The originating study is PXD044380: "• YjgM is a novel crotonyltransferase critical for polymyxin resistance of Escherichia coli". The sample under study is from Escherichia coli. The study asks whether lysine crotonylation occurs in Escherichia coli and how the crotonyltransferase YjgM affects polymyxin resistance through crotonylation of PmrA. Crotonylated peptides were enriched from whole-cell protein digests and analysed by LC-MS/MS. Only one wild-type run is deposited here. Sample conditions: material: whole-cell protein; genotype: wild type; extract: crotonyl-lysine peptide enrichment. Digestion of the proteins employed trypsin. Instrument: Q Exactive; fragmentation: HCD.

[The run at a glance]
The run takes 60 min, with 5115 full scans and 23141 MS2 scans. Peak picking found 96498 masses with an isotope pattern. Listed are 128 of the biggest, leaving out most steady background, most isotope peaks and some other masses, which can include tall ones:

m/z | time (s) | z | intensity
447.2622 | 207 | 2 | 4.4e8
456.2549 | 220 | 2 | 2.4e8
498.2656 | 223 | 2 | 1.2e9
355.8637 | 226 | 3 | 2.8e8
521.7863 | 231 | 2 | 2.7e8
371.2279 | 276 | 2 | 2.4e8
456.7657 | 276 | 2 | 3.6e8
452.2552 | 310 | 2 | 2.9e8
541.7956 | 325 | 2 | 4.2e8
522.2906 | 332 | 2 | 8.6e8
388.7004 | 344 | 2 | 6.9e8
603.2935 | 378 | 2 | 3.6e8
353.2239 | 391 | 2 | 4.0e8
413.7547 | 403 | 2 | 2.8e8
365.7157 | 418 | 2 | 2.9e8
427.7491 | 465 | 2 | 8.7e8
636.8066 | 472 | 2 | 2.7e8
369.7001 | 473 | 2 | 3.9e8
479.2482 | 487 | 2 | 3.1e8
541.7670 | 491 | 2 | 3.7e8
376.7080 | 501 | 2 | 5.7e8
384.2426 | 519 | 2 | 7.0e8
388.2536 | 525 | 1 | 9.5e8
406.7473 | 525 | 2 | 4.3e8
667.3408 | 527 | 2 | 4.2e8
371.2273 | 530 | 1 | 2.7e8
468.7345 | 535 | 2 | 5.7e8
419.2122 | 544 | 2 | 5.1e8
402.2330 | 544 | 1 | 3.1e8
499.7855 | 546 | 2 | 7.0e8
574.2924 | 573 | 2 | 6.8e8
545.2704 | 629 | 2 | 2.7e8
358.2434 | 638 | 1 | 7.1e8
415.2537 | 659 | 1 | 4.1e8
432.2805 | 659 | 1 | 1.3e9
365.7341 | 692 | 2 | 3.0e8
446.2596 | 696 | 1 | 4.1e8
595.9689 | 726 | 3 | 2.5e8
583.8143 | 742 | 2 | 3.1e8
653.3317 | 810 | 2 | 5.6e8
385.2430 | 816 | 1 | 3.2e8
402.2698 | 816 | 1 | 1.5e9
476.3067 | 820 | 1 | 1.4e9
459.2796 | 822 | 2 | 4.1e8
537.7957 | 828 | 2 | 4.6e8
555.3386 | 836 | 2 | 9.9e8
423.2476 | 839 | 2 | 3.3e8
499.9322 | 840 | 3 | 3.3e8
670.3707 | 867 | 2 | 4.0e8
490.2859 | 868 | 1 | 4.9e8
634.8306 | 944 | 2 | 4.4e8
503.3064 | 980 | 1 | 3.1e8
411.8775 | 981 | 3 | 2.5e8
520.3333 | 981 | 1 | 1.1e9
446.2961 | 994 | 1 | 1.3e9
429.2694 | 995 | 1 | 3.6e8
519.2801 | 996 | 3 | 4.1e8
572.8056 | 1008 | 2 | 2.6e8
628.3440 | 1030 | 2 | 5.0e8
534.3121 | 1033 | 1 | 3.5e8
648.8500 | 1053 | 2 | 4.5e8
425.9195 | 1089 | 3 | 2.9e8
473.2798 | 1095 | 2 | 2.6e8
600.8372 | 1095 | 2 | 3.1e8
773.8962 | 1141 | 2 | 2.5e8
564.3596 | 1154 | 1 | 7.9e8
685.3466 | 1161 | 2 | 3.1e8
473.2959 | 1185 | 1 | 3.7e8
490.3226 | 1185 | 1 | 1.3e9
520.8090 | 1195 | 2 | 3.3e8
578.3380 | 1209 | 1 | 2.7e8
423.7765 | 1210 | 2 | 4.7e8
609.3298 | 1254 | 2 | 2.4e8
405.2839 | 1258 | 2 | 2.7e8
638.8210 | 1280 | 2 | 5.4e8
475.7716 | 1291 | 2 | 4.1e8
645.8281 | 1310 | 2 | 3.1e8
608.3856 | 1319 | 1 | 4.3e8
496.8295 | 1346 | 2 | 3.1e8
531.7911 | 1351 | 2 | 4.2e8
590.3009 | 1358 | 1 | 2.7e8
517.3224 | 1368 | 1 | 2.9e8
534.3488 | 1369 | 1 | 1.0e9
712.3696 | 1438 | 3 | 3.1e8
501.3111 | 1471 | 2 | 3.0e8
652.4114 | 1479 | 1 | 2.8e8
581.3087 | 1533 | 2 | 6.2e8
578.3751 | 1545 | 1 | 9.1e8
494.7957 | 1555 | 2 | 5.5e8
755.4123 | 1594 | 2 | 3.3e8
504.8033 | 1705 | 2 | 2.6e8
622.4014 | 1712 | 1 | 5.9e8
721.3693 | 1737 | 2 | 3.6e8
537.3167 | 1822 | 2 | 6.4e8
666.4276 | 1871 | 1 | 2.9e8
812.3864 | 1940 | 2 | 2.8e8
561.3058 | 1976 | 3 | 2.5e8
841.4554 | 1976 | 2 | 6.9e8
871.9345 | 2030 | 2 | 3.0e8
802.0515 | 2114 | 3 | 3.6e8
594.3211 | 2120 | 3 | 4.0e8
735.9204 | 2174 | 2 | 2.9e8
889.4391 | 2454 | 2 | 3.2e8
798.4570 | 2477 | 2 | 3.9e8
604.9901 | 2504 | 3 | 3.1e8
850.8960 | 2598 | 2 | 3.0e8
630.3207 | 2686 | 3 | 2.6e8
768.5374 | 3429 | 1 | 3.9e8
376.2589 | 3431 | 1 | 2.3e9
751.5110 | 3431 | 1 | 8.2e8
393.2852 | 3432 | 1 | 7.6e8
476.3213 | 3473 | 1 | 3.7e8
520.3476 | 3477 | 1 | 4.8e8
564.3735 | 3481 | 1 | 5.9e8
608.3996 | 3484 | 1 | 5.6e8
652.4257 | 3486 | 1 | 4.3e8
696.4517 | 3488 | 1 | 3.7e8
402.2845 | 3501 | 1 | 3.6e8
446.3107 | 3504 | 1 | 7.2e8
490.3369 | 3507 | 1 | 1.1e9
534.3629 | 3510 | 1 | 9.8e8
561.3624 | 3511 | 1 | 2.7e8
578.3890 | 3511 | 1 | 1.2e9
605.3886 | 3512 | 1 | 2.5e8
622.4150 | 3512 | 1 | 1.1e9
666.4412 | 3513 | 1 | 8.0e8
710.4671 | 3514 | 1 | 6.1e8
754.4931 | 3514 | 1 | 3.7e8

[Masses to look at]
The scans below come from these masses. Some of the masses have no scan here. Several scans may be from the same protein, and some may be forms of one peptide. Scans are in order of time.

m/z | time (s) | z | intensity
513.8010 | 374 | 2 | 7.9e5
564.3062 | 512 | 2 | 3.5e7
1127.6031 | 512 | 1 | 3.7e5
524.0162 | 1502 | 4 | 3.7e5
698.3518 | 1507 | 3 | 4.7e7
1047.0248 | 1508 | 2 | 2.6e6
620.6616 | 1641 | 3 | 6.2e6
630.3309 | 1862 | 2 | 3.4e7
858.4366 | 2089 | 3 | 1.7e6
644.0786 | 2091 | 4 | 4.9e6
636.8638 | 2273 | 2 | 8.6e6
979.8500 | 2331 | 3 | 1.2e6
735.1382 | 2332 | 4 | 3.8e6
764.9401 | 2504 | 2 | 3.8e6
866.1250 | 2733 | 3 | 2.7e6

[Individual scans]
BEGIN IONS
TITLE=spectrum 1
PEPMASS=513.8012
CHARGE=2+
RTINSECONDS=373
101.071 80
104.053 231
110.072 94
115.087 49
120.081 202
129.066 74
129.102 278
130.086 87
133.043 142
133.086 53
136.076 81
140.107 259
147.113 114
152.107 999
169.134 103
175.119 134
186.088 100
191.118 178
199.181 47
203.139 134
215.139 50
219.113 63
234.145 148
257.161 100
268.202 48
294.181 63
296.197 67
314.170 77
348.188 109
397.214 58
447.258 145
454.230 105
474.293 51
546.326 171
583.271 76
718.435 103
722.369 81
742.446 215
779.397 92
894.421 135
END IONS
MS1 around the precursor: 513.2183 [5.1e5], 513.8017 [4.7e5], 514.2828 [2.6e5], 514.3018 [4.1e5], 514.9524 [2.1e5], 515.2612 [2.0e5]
Interpreted peaks:
* 101.071 = a_2
* 129.066 = b_2
* 129.102 = y_1-H2O
* 130.086 = y_1-NH3
* 147.113 = y_1
* 186.088 = b_3
* 234.145 = y_2
* 348.188 = y_3
* 447.258 = y_4
* 546.326 = y_5
* 742.446 = y_6
Call: AGGVK[Crotonyl]VVNSK
P(correct): 99%

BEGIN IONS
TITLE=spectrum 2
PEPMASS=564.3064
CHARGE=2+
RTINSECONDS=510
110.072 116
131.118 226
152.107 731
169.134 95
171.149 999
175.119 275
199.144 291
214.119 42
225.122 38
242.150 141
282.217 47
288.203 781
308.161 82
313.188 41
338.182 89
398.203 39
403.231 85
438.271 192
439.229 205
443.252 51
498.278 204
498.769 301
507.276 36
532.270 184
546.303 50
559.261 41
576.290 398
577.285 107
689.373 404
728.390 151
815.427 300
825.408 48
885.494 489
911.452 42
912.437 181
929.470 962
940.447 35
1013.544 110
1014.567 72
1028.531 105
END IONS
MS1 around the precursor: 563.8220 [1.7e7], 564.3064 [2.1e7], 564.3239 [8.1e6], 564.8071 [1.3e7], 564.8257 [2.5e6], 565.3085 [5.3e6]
Interpreted peaks:
* 171.149 = a_2
* 175.119 = y_1
* 199.144 = b_2
* 214.119 = internal-VN
* 288.203 = y_2
* 313.188 = b_3
* 398.203 = internal-NSK[Crotonyl]
* 403.231 = y_3
* 532.270 = y_4
* 728.390 = y_5
* 815.427 = y_6
* 911.452 = y_7-H2O
* 912.437 = y_7-NH3
* 929.470 = y_7
* 1028.531 = y_8
Call: VVNSK[Crotonyl]EDIR
P(correct): 99%

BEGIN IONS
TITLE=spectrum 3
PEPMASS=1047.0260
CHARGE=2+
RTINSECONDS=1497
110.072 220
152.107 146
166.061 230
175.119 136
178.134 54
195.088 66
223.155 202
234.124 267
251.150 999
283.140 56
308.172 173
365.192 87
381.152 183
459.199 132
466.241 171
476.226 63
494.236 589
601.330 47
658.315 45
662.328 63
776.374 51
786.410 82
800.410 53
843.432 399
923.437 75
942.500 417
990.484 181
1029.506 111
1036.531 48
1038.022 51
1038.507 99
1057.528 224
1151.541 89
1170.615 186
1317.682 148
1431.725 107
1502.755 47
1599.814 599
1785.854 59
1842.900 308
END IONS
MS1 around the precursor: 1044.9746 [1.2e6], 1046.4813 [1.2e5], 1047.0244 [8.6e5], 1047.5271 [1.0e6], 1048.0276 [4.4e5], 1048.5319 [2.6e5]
Interpreted peaks:
* 110.072 = immonium H
* 175.119 = y_1
* 195.088 = internal-HG
* 223.155 = a_2
* 251.150 = b_2
* 283.140 = internal-PAN
* 308.172 = b_3
* 365.192 = b_4
* 381.152 = internal-HGGE
* 466.241 = a_5
* 476.226 = b_5-H2O
* 494.236 = b_5
* 601.330 = y_4
* 662.328 = b_7
* 776.374 = b_8
* 786.410 = y_7
* 800.410 = y_15^2
* 843.432 = y_8
* 923.437 = b_9
* 942.500 = y_9
* 990.484 = y_19^2
* 1036.531 = b_10
* 1038.022 = parent-H2O^2
* 1038.507 = parent-NH3^2
* 1057.528 = y_10
* 1151.541 = b_11
* 1170.615 = y_11
* 1317.682 = y_12
* 1431.725 = y_13
* 1502.755 = y_14
* 1599.814 = y_15
* 1842.900 = y_18
Call: LHGGEPANFLDVGGGATK[Crotonyl]ER
P(correct): 99%

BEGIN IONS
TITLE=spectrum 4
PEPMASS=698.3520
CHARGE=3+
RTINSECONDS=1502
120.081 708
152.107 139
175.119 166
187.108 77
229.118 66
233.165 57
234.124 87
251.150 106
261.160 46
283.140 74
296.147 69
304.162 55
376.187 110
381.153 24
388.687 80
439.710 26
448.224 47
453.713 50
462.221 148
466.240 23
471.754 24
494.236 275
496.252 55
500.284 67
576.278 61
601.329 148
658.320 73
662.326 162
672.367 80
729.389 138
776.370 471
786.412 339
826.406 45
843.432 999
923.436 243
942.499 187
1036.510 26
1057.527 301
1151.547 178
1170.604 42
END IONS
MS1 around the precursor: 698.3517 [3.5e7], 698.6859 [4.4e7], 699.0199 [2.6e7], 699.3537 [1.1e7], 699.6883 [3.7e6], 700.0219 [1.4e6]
The same neutral mass as scan 3, at another charge and at about the same time. The peaks in common include that scan's b_11, y_1, y_4, y_7, y_8, y_9, y_10 and y_11.
Interpreted peaks:
* 120.081 = immonium F
* 175.119 = y_1
* 229.118 = internal-LD
* 233.165 = internal-FL-CO
* 251.150 = b_2
* 261.160 = internal-FL
* 283.140 = internal-PAN
* 296.147 = b_6^2
* 304.162 = y_2
* 376.187 = internal-FLD
* 381.153 = internal-HGGE
* 388.687 = b_8^2
* 453.713 = b_9-NH3^2
* 462.221 = b_9^2
* 466.240 = a_5
* 471.754 = y_9^2
* 494.236 = b_5
* 500.284 = y_3
* 576.278 = b_11^2
* 601.329 = y_4
* 658.320 = internal-PANFLD
* 662.326 = b_7
* 672.367 = y_5
* 729.389 = y_6
* 776.370 = b_8
* 786.412 = y_7
* 826.406 = y_8-NH3
* 843.432 = y_8
* 923.436 = b_9
* 942.499 = y_9
* 1057.527 = y_10
* 1151.547 = b_11
* 1170.604 = y_11
Call: LHGGEPANFLDVGGGATK[Crotonyl]ER
P(correct): 99%

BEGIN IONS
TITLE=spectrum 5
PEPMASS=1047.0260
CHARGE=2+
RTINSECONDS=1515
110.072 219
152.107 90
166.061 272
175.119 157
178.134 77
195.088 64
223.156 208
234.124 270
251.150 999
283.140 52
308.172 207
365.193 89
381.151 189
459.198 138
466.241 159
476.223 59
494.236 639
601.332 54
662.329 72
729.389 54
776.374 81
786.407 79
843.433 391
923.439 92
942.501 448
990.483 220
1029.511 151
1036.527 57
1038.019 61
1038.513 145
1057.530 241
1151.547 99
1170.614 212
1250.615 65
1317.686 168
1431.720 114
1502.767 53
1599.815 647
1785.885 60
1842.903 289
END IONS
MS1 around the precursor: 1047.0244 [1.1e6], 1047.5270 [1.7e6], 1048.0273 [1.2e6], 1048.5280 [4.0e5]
Same precursor as scan 3 and at about the same time. Shared peaks include that scan's y_10, y_11, y_12, y_13, y_14, y_15, y_18 and y_19^2.
Interpreted peaks:
* 110.072 = immonium H
* 175.119 = y_1
* 195.088 = internal-HG
* 223.156 = a_2
* 251.150 = b_2
* 283.140 = internal-PAN
* 308.172 = b_3
* 365.193 = b_4
* 381.151 = internal-HGGE
* 466.241 = a_5
* 476.223 = b_5-H2O
* 494.236 = b_5
* 601.332 = y_4
* 662.329 = b_7
* 729.389 = y_6
* 776.374 = b_8
* 786.407 = y_7
* 843.433 = y_8
* 923.439 = b_9
* 942.501 = y_9
* 990.483 = y_19^2
* 1036.527 = b_10
* 1038.019 = parent-H2O^2
* 1038.513 = parent-NH3^2
* 1057.530 = y_10
* 1151.547 = b_11
* 1170.614 = y_11
* 1250.615 = b_12
* 1317.686 = y_12
* 1431.720 = y_13
* 1502.767 = y_14
* 1599.815 = y_15
* 1785.885 = y_17
* 1842.903 = y_18
Call: LHGGEPANFLDVGGGATK[Crotonyl]ER
P(correct): 99%

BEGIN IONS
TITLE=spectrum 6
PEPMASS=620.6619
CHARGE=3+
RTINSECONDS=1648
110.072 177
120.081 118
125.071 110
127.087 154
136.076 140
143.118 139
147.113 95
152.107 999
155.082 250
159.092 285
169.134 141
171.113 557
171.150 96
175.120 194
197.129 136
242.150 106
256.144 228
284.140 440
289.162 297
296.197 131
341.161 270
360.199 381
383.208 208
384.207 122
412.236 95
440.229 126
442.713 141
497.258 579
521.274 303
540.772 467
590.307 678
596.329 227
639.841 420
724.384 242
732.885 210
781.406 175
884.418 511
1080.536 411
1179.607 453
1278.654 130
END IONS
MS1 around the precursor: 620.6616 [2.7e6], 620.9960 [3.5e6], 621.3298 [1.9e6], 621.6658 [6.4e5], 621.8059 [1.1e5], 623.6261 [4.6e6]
Interpreted peaks:
* 110.072 = immonium H
* 127.087 = internal-GP-CO
* 143.118 = a_2
* 155.082 = internal-GP
* 159.092 = immonium W
* 171.113 = b_2
* 175.120 = y_1
* 242.150 = b_3
* 256.144 = internal-PW-CO
* 284.140 = internal-PW
* 289.162 = y_3
* 296.197 = internal-VK[Crotonyl]
* 341.161 = internal-GPW
* 360.199 = y_4
* 383.208 = internal-PWV
* 440.229 = internal-GPWV
* 442.713 = y_8^2
* 497.258 = y_5
* 540.772 = y_9^2
* 590.307 = y_10^2
* 596.329 = y_6
* 639.841 = y_11^2
* 724.384 = y_7
* 732.885 = y_12^2
* 781.406 = y_13^2
* 884.418 = y_8
* 1080.536 = y_9
* 1179.607 = y_10
Call: IGAGPWVVK[Crotonyl]C[Carbamidomethyl]QVHAGGR
P(correct): 99%

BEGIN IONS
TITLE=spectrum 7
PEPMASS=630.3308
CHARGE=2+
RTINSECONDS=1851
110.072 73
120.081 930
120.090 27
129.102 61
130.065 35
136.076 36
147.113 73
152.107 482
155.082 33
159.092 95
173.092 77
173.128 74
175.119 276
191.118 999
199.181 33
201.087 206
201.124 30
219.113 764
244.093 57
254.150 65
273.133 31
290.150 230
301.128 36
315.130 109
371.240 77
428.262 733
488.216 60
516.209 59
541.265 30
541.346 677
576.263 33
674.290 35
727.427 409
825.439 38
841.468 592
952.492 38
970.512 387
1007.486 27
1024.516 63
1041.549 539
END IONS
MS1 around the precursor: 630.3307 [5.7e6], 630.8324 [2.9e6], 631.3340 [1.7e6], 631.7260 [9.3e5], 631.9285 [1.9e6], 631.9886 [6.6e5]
Interpreted peaks:
* 120.081 = immonium F
* 159.092 = immonium W
* 173.092 = internal-AE-CO
* 175.119 = y_1
* 191.118 = a_2
* 201.087 = internal-AE
* 219.113 = b_2
* 244.093 = internal-EN
* 254.150 = internal-GK[Crotonyl]
* 273.133 = internal-NW-CO
* 290.150 = b_3
* 301.128 = internal-NW
* 315.130 = internal-AEN
* 371.240 = y_2
* 428.262 = y_3
* 516.209 = b_5-NH3
* 541.346 = y_4
* 727.427 = y_5
* 841.468 = y_6
* 952.492 = y_7-H2O
* 970.512 = y_7
* 1024.516 = y_8-NH3
* 1041.549 = y_8
Call: AFAENWLGK[Crotonyl]R
P(correct): 99%

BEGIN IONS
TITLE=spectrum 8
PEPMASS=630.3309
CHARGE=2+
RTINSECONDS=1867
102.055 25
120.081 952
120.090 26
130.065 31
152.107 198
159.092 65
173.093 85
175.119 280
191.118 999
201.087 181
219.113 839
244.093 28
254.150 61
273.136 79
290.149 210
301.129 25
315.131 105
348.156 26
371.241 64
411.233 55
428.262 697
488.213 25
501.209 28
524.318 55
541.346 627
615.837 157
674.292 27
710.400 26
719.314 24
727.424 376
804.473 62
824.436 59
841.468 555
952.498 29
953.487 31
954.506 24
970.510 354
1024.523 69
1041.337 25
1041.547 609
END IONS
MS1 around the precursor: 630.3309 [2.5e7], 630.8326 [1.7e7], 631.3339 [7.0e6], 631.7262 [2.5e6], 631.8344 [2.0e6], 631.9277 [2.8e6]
Same precursor as scan 7 and at about the same time. Shared peaks include that scan's y_1, y_2, y_3, y_4, y_5, y_6, y_7 and y_8.
Interpreted peaks:
* 102.055 = immonium E
* 120.081 = immonium F
* 159.092 = immonium W
* 173.093 = internal-AE-CO
* 175.119 = y_1
* 191.118 = a_2
* 201.087 = internal-AE
* 219.113 = b_2
* 244.093 = internal-EN
* 254.150 = internal-GK[Crotonyl]
* 273.136 = internal-NW-CO
* 290.149 = b_3
* 301.129 = internal-NW
* 315.131 = internal-AEN
* 348.156 = internal-FAE
* 371.241 = y_2
* 411.233 = y_3-NH3
* 428.262 = y_3
* 501.209 = internal-AENW
* 524.318 = y_4-NH3
* 541.346 = y_4
* 710.400 = y_5-NH3
* 719.314 = b_6
* 727.424 = y_5
* 824.436 = y_6-NH3
* 841.468 = y_6
* 952.498 = y_7-H2O
* 953.487 = y_7-NH3
* 970.510 = y_7
* 1024.523 = y_8-NH3
* 1041.547 = y_8
Call: AFAENWLGK[Crotonyl]R
P(correct): 99%

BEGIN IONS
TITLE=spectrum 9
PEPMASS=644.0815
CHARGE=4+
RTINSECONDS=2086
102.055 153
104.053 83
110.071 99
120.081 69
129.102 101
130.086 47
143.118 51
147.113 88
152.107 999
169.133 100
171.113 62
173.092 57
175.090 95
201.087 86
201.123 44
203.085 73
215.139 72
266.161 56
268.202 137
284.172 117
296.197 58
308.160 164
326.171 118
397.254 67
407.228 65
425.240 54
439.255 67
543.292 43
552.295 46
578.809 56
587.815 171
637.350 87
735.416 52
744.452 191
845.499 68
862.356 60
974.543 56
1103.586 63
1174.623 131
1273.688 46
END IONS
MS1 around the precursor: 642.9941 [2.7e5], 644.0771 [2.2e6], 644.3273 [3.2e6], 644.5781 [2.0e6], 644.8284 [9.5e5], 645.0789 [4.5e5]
Interpreted peaks:
* 102.055 = immonium E
* 104.053 = immonium M
* 110.071 = immonium H
* 129.102 = y_1-H2O
* 130.086 = y_1-NH3
* 143.118 = internal-VA-CO
* 147.113 = y_1
* 171.113 = internal-VA
* 173.092 = internal-AE-CO
* 175.090 = a_2
* 201.087 = internal-AE
* 203.085 = b_2
* 266.161 = y_2-H2O
* 268.202 = internal-K[Crotonyl]V-CO
* 284.172 = y_2
* 296.197 = internal-K[Crotonyl]V
* 308.160 = internal-EK[Crotonyl]-H2O
* 326.171 = internal-EK[Crotonyl]
* 397.254 = y_3
* 425.240 = y_11^3
* 439.255 = internal-IEK[Crotonyl]
* 543.292 = y_9-H2O^2
* 552.295 = y_9^2
* 578.809 = y_10-H2O^2
* 587.815 = y_10^2
* 637.350 = y_11^2
* 735.416 = y_12^2
* 744.452 = y_6
* 845.499 = y_7
* 862.356 = b_9
* 974.543 = y_8
* 1103.586 = y_9
* 1174.623 = y_10
* 1273.688 = y_11
Call: MASTEGGVEIEK[Crotonyl]VAEETPHLIHK
P(correct): 90%

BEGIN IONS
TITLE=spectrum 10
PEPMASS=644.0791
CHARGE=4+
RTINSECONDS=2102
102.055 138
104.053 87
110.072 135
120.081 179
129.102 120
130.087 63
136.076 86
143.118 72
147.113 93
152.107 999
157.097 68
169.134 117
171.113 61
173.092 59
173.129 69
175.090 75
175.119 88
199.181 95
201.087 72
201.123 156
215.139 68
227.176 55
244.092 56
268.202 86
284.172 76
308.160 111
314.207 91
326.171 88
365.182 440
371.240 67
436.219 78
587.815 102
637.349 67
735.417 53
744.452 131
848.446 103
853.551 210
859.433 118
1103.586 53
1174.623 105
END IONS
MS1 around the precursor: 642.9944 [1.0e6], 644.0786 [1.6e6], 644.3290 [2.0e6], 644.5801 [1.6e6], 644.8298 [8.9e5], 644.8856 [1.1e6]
Interpreted peaks:
* 102.055 = immonium E
* 104.053 = immonium M
* 110.072 = immonium H
* 129.102 = y_1-H2O
* 130.087 = y_1-NH3
* 147.113 = y_1
* 175.090 = a_2
* 244.092 = internal-EGG
* 284.172 = y_2
* 587.815 = y_10^2
* 637.349 = y_11^2
* 735.417 = y_12^2
* 744.452 = y_6
* 1103.586 = y_9
* 1174.623 = y_10
Call: MASTEGGVEIEK[Crotonyl]VAEETPHLIHK
P(correct): 40%
Other possibilities: none of these, 60%

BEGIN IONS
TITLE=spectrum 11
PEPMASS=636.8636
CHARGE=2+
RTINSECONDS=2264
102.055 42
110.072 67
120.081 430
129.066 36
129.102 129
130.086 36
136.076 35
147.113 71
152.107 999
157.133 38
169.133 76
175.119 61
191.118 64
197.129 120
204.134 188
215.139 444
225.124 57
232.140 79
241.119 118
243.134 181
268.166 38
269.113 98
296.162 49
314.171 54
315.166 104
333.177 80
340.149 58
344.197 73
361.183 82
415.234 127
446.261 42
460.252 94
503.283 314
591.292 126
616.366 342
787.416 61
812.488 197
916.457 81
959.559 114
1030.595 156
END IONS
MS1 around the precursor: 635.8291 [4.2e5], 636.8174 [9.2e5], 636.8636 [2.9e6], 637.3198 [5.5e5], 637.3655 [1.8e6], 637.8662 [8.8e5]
Interpreted peaks:
* 102.055 = a_1
* 120.081 = immonium F
* 129.102 = y_1-H2O
* 130.086 = y_1-NH3
* 147.113 = y_1
* 204.134 = y_2
* 215.139 = a_2
* 225.124 = b_2-H2O
* 243.134 = b_2
* 296.162 = b_3-H2O
* 314.171 = b_3
* 315.166 = y_3-H2O
* 333.177 = y_3
* 344.197 = internal-FK[Crotonyl]
* 415.234 = internal-AFK[Crotonyl]
* 446.261 = y_4
* 503.283 = y_5
* 616.366 = y_6
* 812.488 = y_7
* 959.559 = y_8
* 1030.595 = y_9
Call: ELAFK[Crotonyl]LGLEGK
P(correct): 99%

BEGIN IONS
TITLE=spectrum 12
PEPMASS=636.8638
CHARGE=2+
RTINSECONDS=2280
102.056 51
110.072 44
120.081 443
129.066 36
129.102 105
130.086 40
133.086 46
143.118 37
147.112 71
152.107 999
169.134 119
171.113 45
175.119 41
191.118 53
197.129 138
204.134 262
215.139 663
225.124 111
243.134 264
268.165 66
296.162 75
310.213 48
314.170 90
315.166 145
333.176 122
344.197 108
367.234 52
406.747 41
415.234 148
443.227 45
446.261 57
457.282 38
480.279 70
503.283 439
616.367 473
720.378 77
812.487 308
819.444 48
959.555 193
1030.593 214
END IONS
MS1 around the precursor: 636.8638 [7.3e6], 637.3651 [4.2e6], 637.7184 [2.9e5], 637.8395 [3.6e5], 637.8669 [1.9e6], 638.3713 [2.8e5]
Same precursor as scan 11 and at about the same time. Recurring here: that scan's y_2, y_3, y_4, y_5, y_6, y_7, y_8 and y_9.
Interpreted peaks:
* 102.056 = a_1
* 120.081 = immonium F
* 129.102 = y_1-H2O
* 130.086 = y_1-NH3
* 143.118 = internal-LG-CO
* 147.112 = y_1
* 171.113 = internal-LG
* 204.134 = y_2
* 215.139 = a_2
* 225.124 = b_2-H2O
* 243.134 = b_2
* 296.162 = b_3-H2O
* 310.213 = internal-K[Crotonyl]L
* 314.170 = b_3
* 315.166 = y_3-H2O
* 333.176 = y_3
* 344.197 = internal-FK[Crotonyl]
* 367.234 = internal-K[Crotonyl]LG
* 406.747 = y_7^2
* 415.234 = internal-AFK[Crotonyl]
* 443.227 = b_4-H2O
* 446.261 = y_4
* 457.282 = internal-FK[Crotonyl]L
* 480.279 = y_8^2
* 503.283 = y_5
* 616.367 = y_6
* 812.487 = y_7
* 959.555 = y_8
* 1030.593 = y_9
Call: ELAFK[Crotonyl]LGLEGK
P(correct): 99%

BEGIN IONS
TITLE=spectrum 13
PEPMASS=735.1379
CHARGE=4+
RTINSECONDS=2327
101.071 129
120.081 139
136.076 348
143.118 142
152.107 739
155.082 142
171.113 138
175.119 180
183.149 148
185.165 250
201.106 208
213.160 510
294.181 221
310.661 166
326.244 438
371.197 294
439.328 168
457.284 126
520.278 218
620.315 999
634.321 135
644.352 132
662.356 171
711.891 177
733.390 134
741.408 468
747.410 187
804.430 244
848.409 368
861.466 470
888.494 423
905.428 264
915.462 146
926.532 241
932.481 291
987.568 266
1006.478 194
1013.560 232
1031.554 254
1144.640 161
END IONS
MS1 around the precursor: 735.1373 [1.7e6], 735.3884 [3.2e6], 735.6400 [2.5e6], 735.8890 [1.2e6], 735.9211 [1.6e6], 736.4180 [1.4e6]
Interpreted peaks:
* 101.071 = immonium Q
* 136.076 = immonium Y
* 143.118 = a_2
* 171.113 = b_2
* 175.119 = y_1
* 310.661 = y_5^2
* 620.315 = y_5
* 662.356 = b_11^2
* 711.891 = b_12^2
* 747.410 = b_13^2
* 848.409 = y_7
* 861.466 = b_15^2
* 905.428 = y_8
* 1006.478 = y_9
Call: VAEETPHLIHK[Crotonyl]VALDPLTGPMPYQGR
P(correct): 90%

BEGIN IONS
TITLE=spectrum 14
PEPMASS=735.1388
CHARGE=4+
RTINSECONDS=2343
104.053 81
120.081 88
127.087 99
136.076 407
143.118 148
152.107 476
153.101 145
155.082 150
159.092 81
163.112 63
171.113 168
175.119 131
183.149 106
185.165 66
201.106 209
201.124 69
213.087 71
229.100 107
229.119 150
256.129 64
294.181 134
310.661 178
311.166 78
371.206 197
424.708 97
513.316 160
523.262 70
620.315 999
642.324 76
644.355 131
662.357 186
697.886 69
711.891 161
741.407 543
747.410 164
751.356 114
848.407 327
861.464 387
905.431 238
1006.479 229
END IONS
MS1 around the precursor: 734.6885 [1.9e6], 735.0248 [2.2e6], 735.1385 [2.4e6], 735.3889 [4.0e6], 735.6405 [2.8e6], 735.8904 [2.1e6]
The same precursor as scan 13 and at about the same time. Shared peaks include scan 13's b_13^2, b_15^2, y_1, y_5, y_5^2, y_7, y_8 and y_9.
Interpreted peaks:
* 104.053 = immonium M
* 127.087 = internal-GP-CO
* 136.076 = immonium Y
* 143.118 = a_2
* 153.101 = b_2-H2O
* 155.082 = internal-GP
* 171.113 = b_2
* 175.119 = y_1
* 201.106 = internal-PM-CO
* 201.124 = internal-LD-CO
* 213.087 = internal-DP
* 229.100 = internal-PM
* 229.119 = internal-LD
* 256.129 = internal-TGP
* 310.661 = y_5^2
* 424.708 = y_7^2
* 523.262 = y_4
* 620.315 = y_5
* 662.357 = b_11^2
* 711.891 = b_12^2
* 747.410 = b_13^2
* 751.356 = y_6
* 848.407 = y_7
* 861.464 = b_15^2
* 905.431 = y_8
* 1006.479 = y_9
Call: VAEETPHLIHK[Crotonyl]VALDPLTGPMPYQGR
P(correct): 90%

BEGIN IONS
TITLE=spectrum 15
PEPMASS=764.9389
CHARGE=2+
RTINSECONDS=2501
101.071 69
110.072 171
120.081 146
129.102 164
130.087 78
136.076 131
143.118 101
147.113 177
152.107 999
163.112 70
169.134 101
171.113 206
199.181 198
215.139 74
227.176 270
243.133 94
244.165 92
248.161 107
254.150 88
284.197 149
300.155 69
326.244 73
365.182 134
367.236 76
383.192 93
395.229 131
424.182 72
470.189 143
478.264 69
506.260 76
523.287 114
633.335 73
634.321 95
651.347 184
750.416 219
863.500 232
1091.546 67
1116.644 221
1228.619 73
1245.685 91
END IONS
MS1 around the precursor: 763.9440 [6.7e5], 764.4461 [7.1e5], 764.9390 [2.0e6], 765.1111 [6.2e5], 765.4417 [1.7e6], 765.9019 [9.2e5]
Interpreted peaks:
* 101.071 = immonium Q
* 120.081 = immonium F
* 129.102 = y_1-H2O
* 130.087 = y_1-NH3
* 143.118 = a_2
* 147.113 = y_1
* 171.113 = b_2
* 215.139 = internal-LE-CO
* 243.133 = internal-LE
* 248.161 = y_2
* 254.150 = internal-GK[Crotonyl]
* 284.197 = b_3
* 300.155 = internal-GLE
* 365.182 = internal-EGK[Crotonyl]-H2O
* 367.236 = internal-GK[Crotonyl]L
* 383.192 = internal-EGK[Crotonyl]
* 395.229 = y_3
* 506.260 = y_4-NH3
* 523.287 = y_4
* 633.335 = y_5-H2O
* 634.321 = y_5-NH3
* 651.347 = y_5
* 750.416 = y_6
* 863.500 = y_7
* 1116.644 = y_9
* 1245.685 = y_10
Call: LGLEGK[Crotonyl]LVQQFTK
P(correct): 99%

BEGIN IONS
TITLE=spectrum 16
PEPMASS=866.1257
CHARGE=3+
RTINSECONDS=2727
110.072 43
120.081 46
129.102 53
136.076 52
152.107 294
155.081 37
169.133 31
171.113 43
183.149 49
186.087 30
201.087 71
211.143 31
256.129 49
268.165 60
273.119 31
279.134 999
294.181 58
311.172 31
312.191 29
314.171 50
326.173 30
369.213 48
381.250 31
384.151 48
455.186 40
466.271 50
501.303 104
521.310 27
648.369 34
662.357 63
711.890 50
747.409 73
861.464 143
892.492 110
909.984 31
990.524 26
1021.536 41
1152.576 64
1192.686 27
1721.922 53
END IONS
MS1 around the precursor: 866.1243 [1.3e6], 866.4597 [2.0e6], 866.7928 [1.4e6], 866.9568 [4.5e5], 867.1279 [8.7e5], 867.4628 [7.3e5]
Interpreted peaks:
* 110.072 = immonium H
* 136.076 = immonium Y
* 155.081 = internal-GP
* 171.113 = b_2
* 183.149 = internal-PL-CO
* 201.087 = internal-AE
* 211.143 = internal-PL
* 256.129 = internal-TGP
* 279.134 = y_2
* 294.181 = internal-PLT-H2O
* 312.191 = internal-PLT
* 326.173 = internal-LDP
* 369.213 = internal-PLTG
* 662.357 = b_11^2
* 711.890 = b_12^2
* 747.409 = b_13^2
* 861.464 = b_15^2
* 909.984 = b_16^2
* 990.524 = b_9
* 1721.922 = b_15
Call: VAEETPHLIHK[Crotonyl]VALDPLTGPMPY
P(correct): 40%
Other possibilities: none of these, 60%

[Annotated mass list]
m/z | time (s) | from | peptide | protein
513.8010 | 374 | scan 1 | AGGVK[Crotonyl]VVNSK | sucC
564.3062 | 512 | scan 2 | VVNSK[Crotonyl]EDIR | sucC
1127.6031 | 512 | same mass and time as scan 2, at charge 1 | VVNSK[Crotonyl]EDIR | sucC
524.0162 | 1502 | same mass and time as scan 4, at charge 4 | LHGGEPANFLDVGGGATK[Crotonyl]ER | sucC
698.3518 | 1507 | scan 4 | LHGGEPANFLDVGGGATK[Crotonyl]ER | sucC
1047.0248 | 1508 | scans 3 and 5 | LHGGEPANFLDVGGGATK[Crotonyl]ER | sucC
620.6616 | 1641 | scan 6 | IGAGPWVVK[Crotonyl]C[Carbamidomethyl]QVHAGGR | sucC
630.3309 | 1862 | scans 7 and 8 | AFAENWLGK[Crotonyl]R | sucC
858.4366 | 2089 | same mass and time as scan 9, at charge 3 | MASTEGGVEIEK[Crotonyl]VAEETPHLIHK | sucC
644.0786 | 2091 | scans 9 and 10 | MASTEGGVEIEK[Crotonyl]VAEETPHLIHK | sucC
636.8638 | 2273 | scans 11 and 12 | ELAFK[Crotonyl]LGLEGK | sucC
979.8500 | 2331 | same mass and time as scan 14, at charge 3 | VAEETPHLIHK[Crotonyl]VALDPLTGPMPYQGR | sucC
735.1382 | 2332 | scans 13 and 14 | VAEETPHLIHK[Crotonyl]VALDPLTGPMPYQGR | sucC
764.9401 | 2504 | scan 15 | LGLEGK[Crotonyl]LVQQFTK | sucC
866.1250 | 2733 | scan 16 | VAEETPHLIHK[Crotonyl]VALDPLTGPMPY (only a guess) | sucC, if the peptide is right

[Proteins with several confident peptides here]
- Scans 1, 2, 3, 4, 5, 6, 7, 8, 9, 11, 12, 13, 14 and 15: 9 peptides of Succinate--CoA ligase [ADP-forming] subunit beta (sucC, P0A838). These scans cover residues 38-54, 57-80, 124-179 and 278-297 of its 388 residues. Scans 10 and 16 may belong here too.